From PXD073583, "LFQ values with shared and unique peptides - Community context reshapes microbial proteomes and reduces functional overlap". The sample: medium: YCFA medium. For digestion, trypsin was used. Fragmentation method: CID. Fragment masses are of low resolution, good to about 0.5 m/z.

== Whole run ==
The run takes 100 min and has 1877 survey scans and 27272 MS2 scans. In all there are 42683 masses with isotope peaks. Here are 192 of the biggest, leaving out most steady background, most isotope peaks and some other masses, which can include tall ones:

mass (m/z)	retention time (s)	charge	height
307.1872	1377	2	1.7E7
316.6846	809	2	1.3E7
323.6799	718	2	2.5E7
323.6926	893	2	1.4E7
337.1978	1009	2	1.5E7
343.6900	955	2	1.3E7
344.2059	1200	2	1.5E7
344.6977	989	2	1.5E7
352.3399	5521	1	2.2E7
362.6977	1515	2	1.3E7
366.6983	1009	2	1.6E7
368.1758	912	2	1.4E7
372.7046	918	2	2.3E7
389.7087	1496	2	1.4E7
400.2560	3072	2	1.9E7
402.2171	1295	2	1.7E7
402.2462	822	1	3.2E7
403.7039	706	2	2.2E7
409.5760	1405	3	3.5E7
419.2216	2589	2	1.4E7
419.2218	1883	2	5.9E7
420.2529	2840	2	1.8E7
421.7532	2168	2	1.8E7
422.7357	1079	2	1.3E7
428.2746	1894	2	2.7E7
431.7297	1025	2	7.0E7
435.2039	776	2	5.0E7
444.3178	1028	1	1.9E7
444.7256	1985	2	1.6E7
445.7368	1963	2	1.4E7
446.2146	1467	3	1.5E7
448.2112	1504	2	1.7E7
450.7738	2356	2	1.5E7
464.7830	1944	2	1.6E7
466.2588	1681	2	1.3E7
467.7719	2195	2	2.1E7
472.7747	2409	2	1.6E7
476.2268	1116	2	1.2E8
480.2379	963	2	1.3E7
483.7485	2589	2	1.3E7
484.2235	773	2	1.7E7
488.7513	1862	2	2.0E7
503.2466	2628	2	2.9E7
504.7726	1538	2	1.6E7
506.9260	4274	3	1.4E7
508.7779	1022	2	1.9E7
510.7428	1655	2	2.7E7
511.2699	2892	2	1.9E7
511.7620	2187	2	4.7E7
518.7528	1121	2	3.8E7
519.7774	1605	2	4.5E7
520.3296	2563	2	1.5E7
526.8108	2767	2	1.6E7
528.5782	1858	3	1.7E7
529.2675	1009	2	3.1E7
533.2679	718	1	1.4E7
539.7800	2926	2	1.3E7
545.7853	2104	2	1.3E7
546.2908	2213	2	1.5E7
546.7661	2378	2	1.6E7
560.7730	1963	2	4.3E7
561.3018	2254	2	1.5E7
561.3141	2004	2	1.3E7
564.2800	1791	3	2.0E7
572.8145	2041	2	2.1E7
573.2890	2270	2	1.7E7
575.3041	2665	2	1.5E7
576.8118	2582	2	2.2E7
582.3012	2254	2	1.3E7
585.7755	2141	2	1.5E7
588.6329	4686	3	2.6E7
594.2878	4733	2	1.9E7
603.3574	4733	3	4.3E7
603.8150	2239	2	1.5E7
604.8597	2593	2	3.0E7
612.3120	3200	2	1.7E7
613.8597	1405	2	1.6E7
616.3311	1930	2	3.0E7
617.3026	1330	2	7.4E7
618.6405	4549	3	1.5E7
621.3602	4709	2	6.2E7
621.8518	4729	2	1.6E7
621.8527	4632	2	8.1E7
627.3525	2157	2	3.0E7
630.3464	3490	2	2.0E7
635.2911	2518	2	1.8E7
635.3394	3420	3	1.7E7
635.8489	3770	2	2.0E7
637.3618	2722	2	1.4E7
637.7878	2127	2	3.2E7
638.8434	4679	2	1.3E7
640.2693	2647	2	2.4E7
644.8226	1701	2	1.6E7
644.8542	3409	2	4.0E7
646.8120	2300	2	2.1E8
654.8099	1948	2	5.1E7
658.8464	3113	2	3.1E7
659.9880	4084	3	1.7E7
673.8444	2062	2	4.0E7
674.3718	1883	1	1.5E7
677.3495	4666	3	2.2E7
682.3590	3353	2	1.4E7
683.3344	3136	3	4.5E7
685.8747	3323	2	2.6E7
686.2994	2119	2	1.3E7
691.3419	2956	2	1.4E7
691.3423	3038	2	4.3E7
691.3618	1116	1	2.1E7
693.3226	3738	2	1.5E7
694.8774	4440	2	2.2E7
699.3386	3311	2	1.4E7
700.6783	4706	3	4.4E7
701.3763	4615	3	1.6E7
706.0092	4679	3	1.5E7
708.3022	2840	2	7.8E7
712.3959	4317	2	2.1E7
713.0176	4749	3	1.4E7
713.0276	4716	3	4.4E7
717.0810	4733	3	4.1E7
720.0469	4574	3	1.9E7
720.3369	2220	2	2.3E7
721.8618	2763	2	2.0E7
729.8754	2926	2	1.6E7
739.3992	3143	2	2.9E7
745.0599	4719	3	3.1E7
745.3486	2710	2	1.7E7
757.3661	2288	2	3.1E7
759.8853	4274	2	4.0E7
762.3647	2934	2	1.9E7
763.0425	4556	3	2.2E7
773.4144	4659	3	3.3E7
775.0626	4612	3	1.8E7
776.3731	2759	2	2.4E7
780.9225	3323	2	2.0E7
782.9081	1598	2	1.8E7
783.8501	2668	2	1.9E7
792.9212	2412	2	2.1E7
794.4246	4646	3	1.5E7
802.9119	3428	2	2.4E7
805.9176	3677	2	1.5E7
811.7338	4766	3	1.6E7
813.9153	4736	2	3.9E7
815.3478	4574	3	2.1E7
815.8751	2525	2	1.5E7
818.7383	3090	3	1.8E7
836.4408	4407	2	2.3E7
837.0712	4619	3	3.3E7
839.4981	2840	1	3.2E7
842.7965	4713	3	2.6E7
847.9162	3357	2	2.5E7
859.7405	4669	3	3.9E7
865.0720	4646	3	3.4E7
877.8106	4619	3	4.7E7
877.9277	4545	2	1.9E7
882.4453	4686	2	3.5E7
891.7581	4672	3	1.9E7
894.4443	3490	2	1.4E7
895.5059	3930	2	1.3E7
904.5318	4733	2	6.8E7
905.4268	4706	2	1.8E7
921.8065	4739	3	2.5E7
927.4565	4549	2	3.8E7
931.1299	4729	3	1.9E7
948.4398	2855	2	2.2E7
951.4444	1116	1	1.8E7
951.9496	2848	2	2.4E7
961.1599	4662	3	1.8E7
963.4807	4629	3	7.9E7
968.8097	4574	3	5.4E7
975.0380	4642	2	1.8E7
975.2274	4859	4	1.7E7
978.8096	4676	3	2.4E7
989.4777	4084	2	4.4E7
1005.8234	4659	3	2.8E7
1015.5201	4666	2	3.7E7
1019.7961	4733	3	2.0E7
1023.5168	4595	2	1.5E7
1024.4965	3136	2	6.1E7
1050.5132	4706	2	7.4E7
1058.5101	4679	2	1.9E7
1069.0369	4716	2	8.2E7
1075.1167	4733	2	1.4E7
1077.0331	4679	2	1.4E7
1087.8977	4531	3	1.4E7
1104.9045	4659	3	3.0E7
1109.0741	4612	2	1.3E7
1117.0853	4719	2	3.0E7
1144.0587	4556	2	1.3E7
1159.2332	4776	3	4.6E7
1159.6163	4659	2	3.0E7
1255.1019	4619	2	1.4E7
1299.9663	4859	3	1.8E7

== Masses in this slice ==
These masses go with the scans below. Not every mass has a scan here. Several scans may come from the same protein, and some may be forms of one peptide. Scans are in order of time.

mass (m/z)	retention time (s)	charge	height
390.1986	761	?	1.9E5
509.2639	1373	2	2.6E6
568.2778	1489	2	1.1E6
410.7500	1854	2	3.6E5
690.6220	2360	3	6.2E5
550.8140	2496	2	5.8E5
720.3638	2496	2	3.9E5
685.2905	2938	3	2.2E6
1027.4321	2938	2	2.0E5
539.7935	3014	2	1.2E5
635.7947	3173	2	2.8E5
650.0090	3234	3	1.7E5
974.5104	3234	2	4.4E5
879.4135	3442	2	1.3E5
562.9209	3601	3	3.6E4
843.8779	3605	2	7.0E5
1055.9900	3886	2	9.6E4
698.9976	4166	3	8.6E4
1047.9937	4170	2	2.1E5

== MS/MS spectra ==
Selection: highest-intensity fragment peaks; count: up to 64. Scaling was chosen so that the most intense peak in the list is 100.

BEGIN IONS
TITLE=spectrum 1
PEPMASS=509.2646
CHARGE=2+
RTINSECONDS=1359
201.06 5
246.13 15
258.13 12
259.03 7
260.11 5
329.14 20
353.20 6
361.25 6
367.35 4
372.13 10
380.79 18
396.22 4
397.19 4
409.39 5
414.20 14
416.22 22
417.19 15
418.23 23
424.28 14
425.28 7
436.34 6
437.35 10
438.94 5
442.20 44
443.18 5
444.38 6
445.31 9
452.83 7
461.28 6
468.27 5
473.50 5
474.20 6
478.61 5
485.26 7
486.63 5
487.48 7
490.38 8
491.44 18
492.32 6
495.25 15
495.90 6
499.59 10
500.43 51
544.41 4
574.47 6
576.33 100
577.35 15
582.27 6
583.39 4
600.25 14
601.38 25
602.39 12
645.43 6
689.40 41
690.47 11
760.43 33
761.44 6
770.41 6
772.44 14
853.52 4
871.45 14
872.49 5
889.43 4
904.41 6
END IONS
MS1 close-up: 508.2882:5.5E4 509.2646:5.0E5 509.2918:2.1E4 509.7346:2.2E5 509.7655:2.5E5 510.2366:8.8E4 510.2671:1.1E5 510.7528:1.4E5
Best candidate: AGEALASGDVK
Match probability: 99%
Matched peaks: 576.33 -> y6, 500.43 -> p-H2O++, 442.20 -> b5, 689.40 -> y7, 760.43 -> y8, 418.23 -> y4, 329.14 -> b4, 380.79 -> y8++, 495.25 -> b6-H2O, 246.13 -> y2, 577.35 -> y6 M+1, 414.20 -> a5, 772.44 -> b9, 871.45 -> b10, 600.25 -> b7, 424.28 -> b5-H2O, 258.13 -> b3, 690.47 -> y7 M+1, 445.31 -> y9++, 485.26 -> a6, 761.44 -> y8 M+1, 582.27 -> b7-H2O, 361.25 -> y3, 443.18 -> b5 M+1, 889.43 -> y9

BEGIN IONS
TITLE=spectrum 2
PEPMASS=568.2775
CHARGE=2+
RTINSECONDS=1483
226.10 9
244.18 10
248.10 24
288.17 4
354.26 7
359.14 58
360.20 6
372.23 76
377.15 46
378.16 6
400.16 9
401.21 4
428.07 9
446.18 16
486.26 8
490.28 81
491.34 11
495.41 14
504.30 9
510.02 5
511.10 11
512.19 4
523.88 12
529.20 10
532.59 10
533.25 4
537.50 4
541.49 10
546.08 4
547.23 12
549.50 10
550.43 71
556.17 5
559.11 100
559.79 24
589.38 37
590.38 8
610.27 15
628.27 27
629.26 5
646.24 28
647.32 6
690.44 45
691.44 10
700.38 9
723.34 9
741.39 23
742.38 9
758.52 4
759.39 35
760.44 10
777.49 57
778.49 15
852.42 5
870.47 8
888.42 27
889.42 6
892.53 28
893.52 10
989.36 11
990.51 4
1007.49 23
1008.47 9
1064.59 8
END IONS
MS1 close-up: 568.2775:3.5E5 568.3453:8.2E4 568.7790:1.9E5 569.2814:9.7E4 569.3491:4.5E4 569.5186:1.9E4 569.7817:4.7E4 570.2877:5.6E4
Best candidate: AGDDSTVIETK
Match probability: 99%
Matched peaks: 559.11 -> p-H2O++, 490.28 -> y4, 359.14 -> b4, 777.49 -> y7, 377.15 -> y3, 690.44 -> y6, 589.38 -> y5, 759.39 -> b8, 892.53 -> y8, 646.24 -> b7, 628.27 -> b7-H2O, 888.42 -> b9, 248.10 -> y2, 1007.49 -> y9, 741.39 -> b8-H2O, 446.18 -> b5, 778.49 -> y7 M+1, 547.23 -> b6, 491.34 -> y4 M+1, 691.44 -> y6 M+1, 529.20 -> b6-H2O, 893.52 -> y8 M+1, 244.18 -> b3, 1008.47 -> y9 M+1, 226.10 -> b3-H2O, 428.07 -> b5-H2O, 742.38 -> b8-H2O M+1, 504.30 -> y9++, 590.38 -> y5 M+1, 870.47 -> b9-H2O, 1064.59 -> y10, 889.42 -> b9 M+1, 378.16 -> y3 M+1, 647.32 -> b7 M+1, 629.26 -> b7-H2O M+1

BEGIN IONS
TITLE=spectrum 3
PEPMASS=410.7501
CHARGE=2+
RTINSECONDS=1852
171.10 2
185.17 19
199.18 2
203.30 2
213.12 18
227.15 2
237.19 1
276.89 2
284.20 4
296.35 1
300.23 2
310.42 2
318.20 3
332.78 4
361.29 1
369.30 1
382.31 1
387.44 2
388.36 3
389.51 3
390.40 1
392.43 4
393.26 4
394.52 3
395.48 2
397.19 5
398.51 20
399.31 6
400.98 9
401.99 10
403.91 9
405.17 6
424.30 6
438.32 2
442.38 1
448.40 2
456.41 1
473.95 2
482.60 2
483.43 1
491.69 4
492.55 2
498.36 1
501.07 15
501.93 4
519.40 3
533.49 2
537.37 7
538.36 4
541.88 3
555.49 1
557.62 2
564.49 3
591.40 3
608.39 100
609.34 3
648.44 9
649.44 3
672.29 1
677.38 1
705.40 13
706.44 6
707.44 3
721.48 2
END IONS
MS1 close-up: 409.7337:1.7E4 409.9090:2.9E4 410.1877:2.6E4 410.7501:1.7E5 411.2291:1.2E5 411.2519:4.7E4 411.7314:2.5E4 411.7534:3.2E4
Best candidate: VIALYNK
Match probability: 55%
Matched peaks: 608.39 -> y5, 185.17 -> a2, 213.12 -> b2, 401.99 -> p-H2O++, 537.37 -> y4, 424.30 -> y3, 397.19 -> b4, 284.20 -> b3, 609.34 -> y5 M+1, 591.40 -> y5-NH3, 721.48 -> y6

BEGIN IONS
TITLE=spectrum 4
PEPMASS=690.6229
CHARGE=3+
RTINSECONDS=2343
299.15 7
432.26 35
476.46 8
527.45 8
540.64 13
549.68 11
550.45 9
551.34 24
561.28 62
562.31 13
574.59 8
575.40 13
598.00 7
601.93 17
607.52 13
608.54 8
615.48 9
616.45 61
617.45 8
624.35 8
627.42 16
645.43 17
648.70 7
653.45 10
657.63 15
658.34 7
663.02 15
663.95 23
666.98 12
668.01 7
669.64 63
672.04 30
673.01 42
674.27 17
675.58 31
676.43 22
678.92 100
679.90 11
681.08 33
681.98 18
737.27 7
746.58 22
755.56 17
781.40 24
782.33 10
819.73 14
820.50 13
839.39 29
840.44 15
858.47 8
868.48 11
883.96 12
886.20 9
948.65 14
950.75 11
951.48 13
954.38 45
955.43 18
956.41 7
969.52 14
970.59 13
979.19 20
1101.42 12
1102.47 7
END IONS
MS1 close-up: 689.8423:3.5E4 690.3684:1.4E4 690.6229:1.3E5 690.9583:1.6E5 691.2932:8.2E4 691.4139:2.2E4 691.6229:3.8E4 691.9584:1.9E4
Best candidate: IGETHDGASTM[Oxidation]DFMEQER
Match probability: 95%
Matched peaks: 561.28 -> y4, 616.45 -> b12++, 954.38 -> y7, 432.26 -> y3, 681.08 -> y11++, 839.39 -> y6, 551.34 -> y8++ or y14-H2O+++, 781.40 -> b8, 979.19 -> y17++, 955.43 -> y7 M+1, 755.56 -> b14++, 674.27 -> y5-H2O, 645.43 -> y10++, 601.93 -> y9++, 840.44 -> y6 M+1, 969.52 -> b10, 948.65 -> b17++, 562.31 -> y4 M+1, 951.48 -> b10-H2O, 1101.42 -> y8, 883.96 -> b16++, 868.48 -> b9, 782.33 -> b8 M+1, 886.20 -> y15++, 476.46 -> b10-H2O++, 1102.47 -> y8 M+1

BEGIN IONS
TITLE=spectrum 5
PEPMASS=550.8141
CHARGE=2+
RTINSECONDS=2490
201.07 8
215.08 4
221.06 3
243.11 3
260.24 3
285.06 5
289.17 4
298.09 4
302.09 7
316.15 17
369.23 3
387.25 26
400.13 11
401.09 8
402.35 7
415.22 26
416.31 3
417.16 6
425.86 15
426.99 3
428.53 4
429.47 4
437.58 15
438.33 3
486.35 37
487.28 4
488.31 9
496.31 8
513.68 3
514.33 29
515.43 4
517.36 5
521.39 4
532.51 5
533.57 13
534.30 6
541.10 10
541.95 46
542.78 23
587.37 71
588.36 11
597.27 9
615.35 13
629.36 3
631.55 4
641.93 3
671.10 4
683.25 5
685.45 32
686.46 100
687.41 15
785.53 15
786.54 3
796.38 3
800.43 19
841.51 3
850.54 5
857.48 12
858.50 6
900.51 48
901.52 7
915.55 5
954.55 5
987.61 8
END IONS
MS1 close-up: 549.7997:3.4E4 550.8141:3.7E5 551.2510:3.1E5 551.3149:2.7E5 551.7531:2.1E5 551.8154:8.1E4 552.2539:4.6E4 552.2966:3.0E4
Best candidate: LSDVVTPELK
Match probability: 99%
Matched peaks: 686.46 -> y6, 587.37 -> y5, 900.51 -> y8, 541.95 -> p-H2O++, 486.35 -> y4, 514.33 -> b5, 387.25 -> a4, 415.22 -> b4, 316.15 -> b3, 785.53 -> y7, 687.41 -> y6 M+1, 615.35 -> b6, 588.36 -> y5 M+1, 597.27 -> b6-H2O, 987.61 -> y9, 201.07 -> b2, 496.31 -> b5-H2O, 901.52 -> y8 M+1, 954.55 -> b9, 298.09 -> b3-H2O, 487.28 -> y4 M+1, 515.43 -> b5 M+1, 260.24 -> y2, 243.11 -> y2-NH3, 841.51 -> b8, 416.31 -> b4 M+1, 786.54 -> y7 M+1

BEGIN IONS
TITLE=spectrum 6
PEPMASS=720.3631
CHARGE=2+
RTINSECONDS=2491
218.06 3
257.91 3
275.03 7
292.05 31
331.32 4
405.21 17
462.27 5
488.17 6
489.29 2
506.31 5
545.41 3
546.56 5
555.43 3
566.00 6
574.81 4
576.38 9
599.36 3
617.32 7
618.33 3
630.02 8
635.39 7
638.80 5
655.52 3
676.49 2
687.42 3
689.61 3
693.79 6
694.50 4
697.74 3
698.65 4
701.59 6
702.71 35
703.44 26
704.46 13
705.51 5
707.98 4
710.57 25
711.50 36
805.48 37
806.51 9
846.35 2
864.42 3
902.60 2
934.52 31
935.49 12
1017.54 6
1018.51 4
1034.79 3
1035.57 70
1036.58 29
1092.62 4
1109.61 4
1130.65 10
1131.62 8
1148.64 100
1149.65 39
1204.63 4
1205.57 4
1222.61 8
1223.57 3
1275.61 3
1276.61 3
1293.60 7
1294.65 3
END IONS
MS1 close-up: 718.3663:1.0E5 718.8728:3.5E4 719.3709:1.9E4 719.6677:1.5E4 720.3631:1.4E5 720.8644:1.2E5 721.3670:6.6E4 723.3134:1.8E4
Best candidate: YQLTETQNMIAK
Match probability: 99%
Matched peaks: 1148.64 -> y10, 1035.57 -> y9, 1149.65 -> y10 M+1, 805.48 -> y7, 711.50 -> p-H2O++, 292.05 -> b2, 934.52 -> y8, 1036.58 -> y9 M+1, 405.21 -> b3, 704.46 -> y6, 935.49 -> y8 M+1, 1130.65 -> y10-H2O, 806.51 -> y7 M+1, 576.38 -> y5, 1222.61 -> b10, 635.39 -> b5, 617.32 -> b5-H2O, 1293.60 -> b11, 1017.54 -> y9-H2O, 506.31 -> b4, 705.51 -> y6 M+1, 462.27 -> y4, 1109.61 -> b9, 1204.63 -> b10-H2O, 574.81 -> y10++, 331.32 -> y3, 1275.61 -> b11-H2O, 864.42 -> b7, 1223.57 -> b10 M+1, 1294.65 -> b11 M+1, 687.42 -> y6-NH3, 218.06 -> y2, 846.35 -> b7-H2O

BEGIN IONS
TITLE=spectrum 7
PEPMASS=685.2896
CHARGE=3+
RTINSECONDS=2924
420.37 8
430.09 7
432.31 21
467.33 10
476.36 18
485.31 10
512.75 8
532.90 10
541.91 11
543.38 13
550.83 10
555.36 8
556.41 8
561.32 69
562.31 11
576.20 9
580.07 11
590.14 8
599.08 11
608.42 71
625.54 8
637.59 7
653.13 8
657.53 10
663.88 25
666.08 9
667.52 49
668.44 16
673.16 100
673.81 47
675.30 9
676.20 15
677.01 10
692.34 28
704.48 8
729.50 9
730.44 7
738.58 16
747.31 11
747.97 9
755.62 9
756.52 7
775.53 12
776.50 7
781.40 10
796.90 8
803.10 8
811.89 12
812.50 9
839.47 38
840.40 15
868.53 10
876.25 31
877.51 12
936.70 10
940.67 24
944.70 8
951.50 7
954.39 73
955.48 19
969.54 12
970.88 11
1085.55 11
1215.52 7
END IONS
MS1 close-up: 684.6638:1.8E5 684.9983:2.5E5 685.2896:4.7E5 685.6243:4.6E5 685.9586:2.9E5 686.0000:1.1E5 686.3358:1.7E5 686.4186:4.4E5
Relative to scan 4, the neutral mass is about 16.00 Da lighter. Recurring here: that scan's b8, b9, b10, y3, y4, y6 and y7. Moved by the same mass, divided by the ion's charge: scan 4's b12++ to 608.42, b14++ to 747.31, b16++ to 876.25, b17++ to 940.67, y8 to 1085.55.
Best candidate: IGETHDGASTMDFMEQER
Match probability: 99%
Matched peaks: 673.16 -> y11++, 954.39 -> y7, 608.42 -> b12++, 561.32 -> y4, 839.47 -> y6, 876.25 -> b16++, 692.34 -> y5, 940.67 -> b17++, 432.31 -> y3, 955.48 -> y7 M+1, 476.36 -> b10-H2O++, 738.58 -> b14-H2O++, 840.40 -> y6 M+1, 543.38 -> y8++ or y4-H2O, 811.89 -> b15++, 969.54 -> b10, 747.31 -> b14++, 562.31 -> y4 M+1, 970.88 -> y17++, 541.91 -> b11-H2O++, 1085.55 -> y8, 868.53 -> b9, 781.40 -> b8, 485.31 -> b10++, 550.83 -> b11++, 675.30 -> y5-NH3, 803.10 -> b15-H2O++, 420.37 -> y6++, 637.59 -> y10++, 951.50 -> b10-H2O, 1215.52 -> b12

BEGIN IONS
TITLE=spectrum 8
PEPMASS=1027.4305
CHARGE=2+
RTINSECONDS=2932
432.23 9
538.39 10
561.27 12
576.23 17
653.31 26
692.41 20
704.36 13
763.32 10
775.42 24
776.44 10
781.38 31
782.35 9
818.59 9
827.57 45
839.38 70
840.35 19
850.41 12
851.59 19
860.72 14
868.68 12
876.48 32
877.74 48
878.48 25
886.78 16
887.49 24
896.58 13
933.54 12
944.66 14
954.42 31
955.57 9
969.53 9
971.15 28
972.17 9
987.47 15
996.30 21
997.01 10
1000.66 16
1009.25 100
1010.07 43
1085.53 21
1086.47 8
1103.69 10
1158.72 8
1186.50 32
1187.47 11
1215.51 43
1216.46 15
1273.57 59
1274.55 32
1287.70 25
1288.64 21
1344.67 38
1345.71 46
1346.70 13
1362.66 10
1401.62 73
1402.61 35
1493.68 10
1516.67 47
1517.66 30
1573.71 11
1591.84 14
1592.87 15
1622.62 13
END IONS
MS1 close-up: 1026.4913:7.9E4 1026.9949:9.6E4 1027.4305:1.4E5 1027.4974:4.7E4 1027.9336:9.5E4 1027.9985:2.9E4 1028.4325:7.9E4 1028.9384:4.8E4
The same neutral mass as scan 7, in a different charge state and at about the same time. The peaks in common include scan 7's b10, b12, y3, y4, y6, y7, y8 and y17++.
Best candidate: IGETHDGASTMDFMEQER
Match probability: 99%
Matched peaks: 1401.62 -> y12, 839.38 -> y6, 1273.57 -> y10, 877.74 -> y15++, 1516.67 -> y13, 827.57 -> y14++, 1215.51 -> b12, 1344.67 -> y11, 1402.61 -> y12 M+1, 1186.50 -> y9, 1274.55 -> y10 M+1, 781.38 -> b8, 954.42 -> y7, 1517.66 -> y13 M+1, 971.15 -> y17++, 653.31 -> b6, 1085.53 -> y8, 692.41 -> y5 or b7-H2O, 840.35 -> y6 M+1, 1216.46 -> b12 M+1, 1622.62 -> b15, 850.41 -> b9-H2O, 561.27 -> y4, 1187.47 -> y9 M+1, 1493.68 -> b14, 1362.66 -> b13, 538.39 -> b5, 763.32 -> b8-H2O, 969.53 -> b10, 955.57 -> y7 M+1, 432.23 -> y3, 782.35 -> b8 M+1, 1086.47 -> y8 M+1

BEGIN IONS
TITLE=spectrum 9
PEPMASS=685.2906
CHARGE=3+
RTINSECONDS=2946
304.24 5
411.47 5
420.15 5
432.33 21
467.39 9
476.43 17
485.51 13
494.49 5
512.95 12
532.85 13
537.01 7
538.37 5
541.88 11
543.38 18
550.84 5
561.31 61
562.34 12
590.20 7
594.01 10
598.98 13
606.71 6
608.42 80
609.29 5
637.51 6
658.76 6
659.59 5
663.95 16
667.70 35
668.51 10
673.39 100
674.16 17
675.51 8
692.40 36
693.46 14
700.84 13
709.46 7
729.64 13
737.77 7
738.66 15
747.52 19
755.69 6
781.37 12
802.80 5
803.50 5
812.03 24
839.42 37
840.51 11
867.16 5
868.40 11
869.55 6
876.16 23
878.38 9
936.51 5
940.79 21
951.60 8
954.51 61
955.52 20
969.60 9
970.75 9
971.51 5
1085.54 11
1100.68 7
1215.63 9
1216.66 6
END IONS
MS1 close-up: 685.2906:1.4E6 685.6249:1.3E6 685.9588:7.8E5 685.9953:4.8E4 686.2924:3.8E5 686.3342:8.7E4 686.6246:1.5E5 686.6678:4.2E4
The same precursor as scan 7 and at about the same time. Shared peaks include that scan's b17++, y3, y4, y5, y6, y7, y8 and y10++.
Best candidate: IGETHDGASTMDFMEQER
Match probability: 99%
Matched peaks: 608.42 -> b12++, 561.31 -> y4, 954.51 -> y7, 839.42 -> y6, 692.40 -> y5, 812.03 -> b15++, 876.16 -> b16++, 940.79 -> b17++, 432.33 -> y3, 955.52 -> y7 M+1, 747.52 -> b14++, 543.38 -> y4-H2O or y8++, 476.43 -> b10-H2O++, 663.95 -> y11-H2O++, 693.46 -> y5 M+1, 485.51 -> b10++, 562.34 -> y4 M+1, 781.37 -> b8, 868.40 -> b9, 541.88 -> b11-H2O++, 840.51 -> y6 M+1, 1085.54 -> y8, 594.01 -> y9++, 969.60 -> b10, 1215.63 -> b12, 1100.68 -> b11, 869.55 -> b9 M+1, 637.51 -> y10++, 1216.66 -> b12 M+1, 304.24 -> y2, 550.84 -> b11++, 936.51 -> y7-H2O, 538.37 -> b5

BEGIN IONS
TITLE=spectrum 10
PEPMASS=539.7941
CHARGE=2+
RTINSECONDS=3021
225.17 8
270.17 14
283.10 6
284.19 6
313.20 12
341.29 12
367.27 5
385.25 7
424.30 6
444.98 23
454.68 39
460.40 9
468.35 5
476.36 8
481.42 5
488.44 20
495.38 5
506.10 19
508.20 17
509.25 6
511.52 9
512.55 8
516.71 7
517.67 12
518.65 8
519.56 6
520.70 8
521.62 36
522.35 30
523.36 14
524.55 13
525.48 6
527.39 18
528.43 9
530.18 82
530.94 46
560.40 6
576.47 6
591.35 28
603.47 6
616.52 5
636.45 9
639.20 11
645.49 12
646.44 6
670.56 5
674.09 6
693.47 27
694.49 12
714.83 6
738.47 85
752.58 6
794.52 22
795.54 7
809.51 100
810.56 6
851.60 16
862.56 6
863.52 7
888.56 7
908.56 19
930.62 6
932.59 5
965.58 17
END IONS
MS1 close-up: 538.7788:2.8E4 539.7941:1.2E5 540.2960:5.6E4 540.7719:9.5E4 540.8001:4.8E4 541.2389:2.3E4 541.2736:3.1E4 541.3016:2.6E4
Best candidate: LGVAFDESLK
Match probability: 99%
Matched peaks: 809.51 -> y7, 738.47 -> y6, 454.68 -> y8++, 591.35 -> y5, 488.44 -> b5, 908.56 -> y8, 965.58 -> y9, 270.17 -> b3, 341.29 -> b4, 460.40 -> a5, 476.36 -> y4, 810.56 -> y7 M+1, 603.47 -> b6, 932.59 -> b9

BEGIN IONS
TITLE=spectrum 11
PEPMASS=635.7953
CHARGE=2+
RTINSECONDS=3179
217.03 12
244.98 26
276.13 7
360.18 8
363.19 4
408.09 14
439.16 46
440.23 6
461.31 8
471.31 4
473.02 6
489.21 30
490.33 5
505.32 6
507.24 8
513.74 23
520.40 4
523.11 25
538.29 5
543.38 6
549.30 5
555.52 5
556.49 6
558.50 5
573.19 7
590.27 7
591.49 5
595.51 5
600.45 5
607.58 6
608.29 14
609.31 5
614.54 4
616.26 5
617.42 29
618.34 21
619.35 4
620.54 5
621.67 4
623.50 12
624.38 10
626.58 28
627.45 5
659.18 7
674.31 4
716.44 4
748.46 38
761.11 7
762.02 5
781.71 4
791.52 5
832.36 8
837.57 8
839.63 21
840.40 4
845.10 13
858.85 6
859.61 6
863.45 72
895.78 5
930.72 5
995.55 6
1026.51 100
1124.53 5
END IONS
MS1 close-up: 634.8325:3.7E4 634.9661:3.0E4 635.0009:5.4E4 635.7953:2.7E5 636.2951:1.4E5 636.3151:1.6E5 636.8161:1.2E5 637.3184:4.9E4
Best candidate: DEYDLPVYEK
Match probability: 99%
Matched peaks: 1026.51 -> y8, 863.45 -> y7, 439.16 -> y3, 748.46 -> y6, 626.58 -> p-H2O++, 244.98 -> b2, 523.11 -> b4, 513.74 -> y8++, 608.29 -> a5, 408.09 -> b3, 217.03 -> a2, 832.36 -> b7, 276.13 -> y2, 440.23 -> y3 M+1, 995.55 -> b8, 538.29 -> y4, 1124.53 -> b9

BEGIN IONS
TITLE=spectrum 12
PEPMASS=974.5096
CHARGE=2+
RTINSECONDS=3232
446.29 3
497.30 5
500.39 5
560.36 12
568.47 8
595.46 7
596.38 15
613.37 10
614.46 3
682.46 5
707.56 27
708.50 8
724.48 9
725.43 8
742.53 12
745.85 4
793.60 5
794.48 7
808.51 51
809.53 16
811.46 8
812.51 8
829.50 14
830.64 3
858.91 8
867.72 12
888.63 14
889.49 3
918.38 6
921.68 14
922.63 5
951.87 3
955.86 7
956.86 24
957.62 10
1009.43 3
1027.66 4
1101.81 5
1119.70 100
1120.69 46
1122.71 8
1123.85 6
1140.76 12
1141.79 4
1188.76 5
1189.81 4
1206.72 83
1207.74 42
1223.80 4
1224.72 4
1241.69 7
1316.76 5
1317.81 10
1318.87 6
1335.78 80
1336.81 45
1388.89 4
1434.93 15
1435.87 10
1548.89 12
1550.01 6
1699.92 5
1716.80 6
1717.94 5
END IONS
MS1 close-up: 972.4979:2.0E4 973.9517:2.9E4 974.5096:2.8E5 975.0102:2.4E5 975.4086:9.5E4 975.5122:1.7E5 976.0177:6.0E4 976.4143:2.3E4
Best candidate: ITGQNVESPTLTFNTIGR
Match probability: 99%
Matched peaks: 1119.70 -> y10, 1206.72 -> y11, 1335.78 -> y12, 808.51 -> y7, 1120.69 -> y10 M+1, 1336.81 -> y12 M+1, 1207.74 -> y11 M+1, 707.56 -> y6, 809.53 -> y7 M+1, 1434.93 -> y13, 596.38 -> b6-NH3, 921.68 -> y8, 829.50 -> b8, 1140.76 -> b11, 867.72 -> y16++, 560.36 -> y5, 1548.89 -> y14, 742.53 -> b7, 1317.81 -> y12-H2O, 1435.87 -> y13 M+1, 613.37 -> b6, 724.48 -> b7-H2O, 811.46 -> b8-H2O, 708.50 -> y6 M+1, 1122.71 -> b11-H2O, 595.46 -> b6-H2O, 1241.69 -> b12, 1318.87 -> y12-H2O M+1, 1550.01 -> y14 M+1, 1123.85 -> b11-H2O M+1, 497.30 -> b5-NH3, 922.63 -> y8 M+1, 1699.92 -> b16-NH3, 1101.81 -> y10-H2O, 1188.76 -> y11-H2O, 1027.66 -> b10, 1224.72 -> b12-NH3, 1223.80 -> b12-H2O, 1388.89 -> b13, 1141.79 -> b11 M+1, 1189.81 -> y11-H2O M+1, 446.29 -> y4, 614.46 -> b6 M+1, 830.64 -> b8 M+1

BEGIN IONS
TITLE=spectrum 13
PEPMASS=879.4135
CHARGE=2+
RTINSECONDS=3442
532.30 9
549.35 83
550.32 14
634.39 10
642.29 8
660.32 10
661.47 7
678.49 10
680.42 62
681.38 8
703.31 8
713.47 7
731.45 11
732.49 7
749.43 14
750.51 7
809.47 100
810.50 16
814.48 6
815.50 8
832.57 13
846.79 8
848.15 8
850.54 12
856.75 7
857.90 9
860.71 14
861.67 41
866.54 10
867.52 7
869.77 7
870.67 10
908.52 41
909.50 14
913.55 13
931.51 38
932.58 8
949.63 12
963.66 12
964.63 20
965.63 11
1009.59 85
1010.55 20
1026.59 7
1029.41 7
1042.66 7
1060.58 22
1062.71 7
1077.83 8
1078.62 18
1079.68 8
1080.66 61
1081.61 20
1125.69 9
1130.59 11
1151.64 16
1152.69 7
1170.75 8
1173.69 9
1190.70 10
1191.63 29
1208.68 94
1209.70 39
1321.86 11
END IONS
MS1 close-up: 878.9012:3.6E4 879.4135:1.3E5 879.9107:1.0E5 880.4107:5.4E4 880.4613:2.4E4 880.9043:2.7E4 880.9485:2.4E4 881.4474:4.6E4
Best candidate: FDSSIGAATVEMPYGGR
Match probability: 99%
Matched peaks: 809.47 -> y7, 1208.68 -> y12, 1009.59 -> y9, 549.35 -> y5, 680.42 -> y6, 1080.66 -> y10, 908.52 -> y8, 931.51 -> b10-H2O, 1191.63 -> b12-H2O or y12-NH3, 1060.58 -> b11-H2O, 1081.61 -> y10 M+1, 1010.55 -> y9 M+1, 1078.62 -> b11, 810.50 -> y7 M+1, 1151.64 -> y11, 550.32 -> b5, 749.43 -> b8, 909.50 -> y8 M+1, 832.57 -> b9-H2O, 949.63 -> b10, 850.54 -> b9, 1321.86 -> y13, 731.45 -> b8-H2O, 678.49 -> b7, 1190.70 -> y12-H2O, 660.32 -> b7-H2O, 870.67 -> p-H2O++, 532.30 -> b5-H2O or y5-NH3, 681.38 -> y6 M+1, 1079.68 -> b11 M+1, 750.51 -> b8 M+1, 1062.71 -> y10-H2O, 1152.69 -> y11 M+1

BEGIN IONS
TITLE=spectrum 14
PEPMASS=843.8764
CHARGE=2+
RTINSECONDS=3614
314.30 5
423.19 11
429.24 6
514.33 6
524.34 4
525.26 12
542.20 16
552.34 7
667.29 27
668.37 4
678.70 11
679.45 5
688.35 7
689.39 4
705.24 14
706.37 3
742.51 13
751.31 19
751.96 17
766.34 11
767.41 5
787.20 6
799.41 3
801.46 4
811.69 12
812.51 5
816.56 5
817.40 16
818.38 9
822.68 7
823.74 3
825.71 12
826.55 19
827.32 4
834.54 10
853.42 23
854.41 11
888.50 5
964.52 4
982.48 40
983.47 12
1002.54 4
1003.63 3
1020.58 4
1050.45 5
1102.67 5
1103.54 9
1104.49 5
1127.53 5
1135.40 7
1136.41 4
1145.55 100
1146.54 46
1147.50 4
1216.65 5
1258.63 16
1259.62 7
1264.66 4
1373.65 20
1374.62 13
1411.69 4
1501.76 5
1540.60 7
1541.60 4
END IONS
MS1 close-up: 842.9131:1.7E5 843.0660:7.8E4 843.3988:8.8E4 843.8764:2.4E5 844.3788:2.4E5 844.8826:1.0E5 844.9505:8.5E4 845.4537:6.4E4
Best candidate: NAQDIYESVDEFEK
Match probability: 99%
Matched peaks: 1145.55 -> y9, 1146.54 -> y9 M+1, 982.48 -> y8, 667.29 -> y5, 853.42 -> y7, 1373.65 -> y11, 751.31 -> y12++, 542.20 -> b5, 817.40 -> b7-NH3, 1258.63 -> y10, 705.24 -> b6, 742.51 -> y12-H2O++, 1374.62 -> y11 M+1, 525.26 -> b5-NH3, 983.47 -> y8 M+1, 423.19 -> y3, 854.41 -> y7 M+1, 766.34 -> y6, 834.54 -> b7, 818.38 -> b7-NH3 M+1, 1135.40 -> b10, 552.34 -> y4, 1540.60 -> b13, 1259.62 -> y10 M+1, 688.35 -> b6-NH3, 429.24 -> b4, 514.33 -> a5, 767.41 -> y6 M+1, 1127.53 -> y9-H2O, 1501.76 -> y12, 314.30 -> b3, 964.52 -> y8-H2O, 1264.66 -> b11, 1541.60 -> b13 M+1, 1020.58 -> b9, 668.37 -> y5 M+1, 1002.54 -> b9-H2O, 1136.41 -> b10 M+1, 524.34 -> b5-H2O, 1411.69 -> b12, 689.39 -> b6-NH3 M+1, 706.37 -> b6 M+1

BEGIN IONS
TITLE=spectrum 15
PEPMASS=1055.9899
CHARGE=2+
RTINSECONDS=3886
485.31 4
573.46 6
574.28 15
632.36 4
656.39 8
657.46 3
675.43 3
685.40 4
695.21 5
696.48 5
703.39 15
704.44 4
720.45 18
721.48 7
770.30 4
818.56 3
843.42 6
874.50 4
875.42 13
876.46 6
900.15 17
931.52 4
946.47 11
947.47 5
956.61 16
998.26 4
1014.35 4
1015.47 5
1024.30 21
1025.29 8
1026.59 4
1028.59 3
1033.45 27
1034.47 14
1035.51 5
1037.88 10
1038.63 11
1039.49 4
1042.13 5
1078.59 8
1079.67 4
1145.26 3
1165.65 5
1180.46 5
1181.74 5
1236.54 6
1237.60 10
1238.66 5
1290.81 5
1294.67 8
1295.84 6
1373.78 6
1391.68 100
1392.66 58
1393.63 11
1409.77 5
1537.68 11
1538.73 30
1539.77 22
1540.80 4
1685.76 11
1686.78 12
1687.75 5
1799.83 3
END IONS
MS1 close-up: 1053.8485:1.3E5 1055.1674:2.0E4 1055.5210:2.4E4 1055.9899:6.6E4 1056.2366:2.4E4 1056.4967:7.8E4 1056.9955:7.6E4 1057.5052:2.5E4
Best candidate: AQIIM[Oxidation]FPGGFSAGDEPDGSAK
Match probability: 99%
Matched peaks: 1391.68 -> y15, 1392.66 -> y15 M+1, 1538.73 -> y16, 1033.45 -> y11, 1539.77 -> y16 M+1, 720.45 -> b6, 900.15 -> y18++, 956.61 -> y19++, 574.28 -> y6, 703.39 -> y7 or b6-NH3, 1034.47 -> y11 M+1, 875.42 -> y9, 1686.78 -> y17 M+1, 1537.68 -> b15, 946.47 -> y10, 1685.76 -> y17, 1237.60 -> y13, 1294.67 -> y14, 1078.59 -> b10, 721.48 -> b6 M+1, 1373.78 -> y15-H2O, 1295.84 -> y14 M+1, 843.42 -> y17++, 876.46 -> y9 M+1, 573.46 -> b5, 1236.54 -> b12, 947.47 -> y10 M+1, 1180.46 -> y12, 696.48 -> y15++, 1238.66 -> y13 M+1, 1165.65 -> b11, 1015.47 -> y11-H2O, 1079.67 -> b10 M+1, 685.40 -> y7-H2O, 931.52 -> b9, 874.50 -> b8

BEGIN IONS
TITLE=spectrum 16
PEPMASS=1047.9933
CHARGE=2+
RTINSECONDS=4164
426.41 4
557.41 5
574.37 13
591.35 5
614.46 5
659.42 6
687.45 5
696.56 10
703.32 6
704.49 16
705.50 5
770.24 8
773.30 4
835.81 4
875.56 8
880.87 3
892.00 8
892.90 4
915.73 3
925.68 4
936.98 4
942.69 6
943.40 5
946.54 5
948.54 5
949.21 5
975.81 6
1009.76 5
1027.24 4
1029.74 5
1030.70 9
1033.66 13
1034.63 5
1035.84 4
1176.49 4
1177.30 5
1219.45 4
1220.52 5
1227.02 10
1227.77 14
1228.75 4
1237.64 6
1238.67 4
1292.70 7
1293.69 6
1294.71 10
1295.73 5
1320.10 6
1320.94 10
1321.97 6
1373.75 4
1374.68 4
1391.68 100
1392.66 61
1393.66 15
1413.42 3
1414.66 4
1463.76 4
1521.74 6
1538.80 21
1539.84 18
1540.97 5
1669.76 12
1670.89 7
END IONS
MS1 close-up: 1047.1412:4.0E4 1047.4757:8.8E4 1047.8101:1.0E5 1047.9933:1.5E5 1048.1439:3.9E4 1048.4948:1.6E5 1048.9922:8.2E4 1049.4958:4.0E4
Relative to scan 15, this peptide measures about 15.99 Da lighter. The peaks in common include scan 15's y9, y10, y11, y13, y14, y15, y15++ and y16. Moved by the same mass, divided by the ion's charge: that scan's b6 to 704.49, b9 to 915.73, y17 to 1669.76, y18++ to 892.00, y19++ to 948.54.
Best candidate: AQIIMFPGGFSAGDEPDGSAK
Match probability: 99%
Matched peaks: 1391.68 -> y15, 1392.66 -> y15 M+1, 1538.80 -> y16, 1539.84 -> y16 M+1, 704.49 -> b6, 1033.66 -> y11, 574.37 -> y6, 1669.76 -> y17, 1294.71 -> y14, 696.56 -> y15++, 892.00 -> y18++, 770.24 -> y16++, 875.56 -> y9, 1670.89 -> y17 M+1, 1237.64 -> y13, 703.32 -> y7, 946.54 -> y10, 1295.73 -> y14 M+1, 687.45 -> b6-NH3, 948.54 -> y19++, 705.50 -> b6 M+1, 1373.75 -> y15-H2O, 426.41 -> b4, 1238.67 -> y13 M+1, 915.73 -> b9

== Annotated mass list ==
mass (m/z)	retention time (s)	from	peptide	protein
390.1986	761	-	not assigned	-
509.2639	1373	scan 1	AGEALASGDVK	Phosphoribosylformylglycinamidine synthase (A0A1M6BFQ8)
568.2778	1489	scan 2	AGDDSTVIETK	Phosphoribosylformylglycinamidine synthase (A0A1M6BFQ8)
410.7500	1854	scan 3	VIALYNK (uncertain)	Phosphoribosylformylglycinamidine synthase (A0A1M6BFQ8), if the peptide is right
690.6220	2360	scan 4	IGETHDGASTM[Oxidation]DFMEQER	fusA
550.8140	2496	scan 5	LSDVVTPELK	Phosphoribosylformylglycinamidine synthase (A0A1M6BFQ8)
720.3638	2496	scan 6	YQLTETQNMIAK	Phosphoribosylformylglycinamidine synthase (A0A1M6BFQ8)
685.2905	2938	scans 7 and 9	IGETHDGASTMDFMEQER	fusA
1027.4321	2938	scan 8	IGETHDGASTMDFMEQER	fusA
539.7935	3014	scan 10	LGVAFDESLK	Phosphoribosylformylglycinamidine synthase (A0A1M6BFQ8)
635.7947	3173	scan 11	DEYDLPVYEK	Phosphoribosylformylglycinamidine synthase (A0A1M6BFQ8)
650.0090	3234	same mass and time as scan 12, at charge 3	ITGQNVESPTLTFNTIGR	Phosphoribosylformylglycinamidine synthase (A0A1M6BFQ8)
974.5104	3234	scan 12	ITGQNVESPTLTFNTIGR	Phosphoribosylformylglycinamidine synthase (A0A1M6BFQ8)
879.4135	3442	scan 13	FDSSIGAATVEMPYGGR	Phosphoribosylformylglycinamidine synthase (A0A1M6BFQ8)
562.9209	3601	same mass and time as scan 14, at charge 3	NAQDIYESVDEFEK	Phosphoribosylformylglycinamidine synthase (A0A1M6BFQ8)
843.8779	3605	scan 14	NAQDIYESVDEFEK	Phosphoribosylformylglycinamidine synthase (A0A1M6BFQ8)
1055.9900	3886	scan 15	AQIIM[Oxidation]FPGGFSAGDEPDGSAK	Phosphoribosylformylglycinamidine synthase (A0A1M6BFQ8)
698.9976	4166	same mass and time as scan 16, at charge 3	AQIIMFPGGFSAGDEPDGSAK	Phosphoribosylformylglycinamidine synthase (A0A1M6BFQ8)
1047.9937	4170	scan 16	AQIIMFPGGFSAGDEPDGSAK	Phosphoribosylformylglycinamidine synthase (A0A1M6BFQ8)

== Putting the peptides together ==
- Scans 1, 2, 5, 6, 10, 11, 12, 13, 14, 15 and 16: 10 peptides of Phosphoribosylformylglycinamidine synthase (SAMN02745229_03150, A0A1M6BFQ8, Butyrivibrio fibrisolvens). These scans cover residues 643-653, 675-703, 824-833, 847-856, 897-906, 976-986, 1039-1052, 1057-1077 and 1124-1141 of its 1266 residues. Scan 3 may belong here too.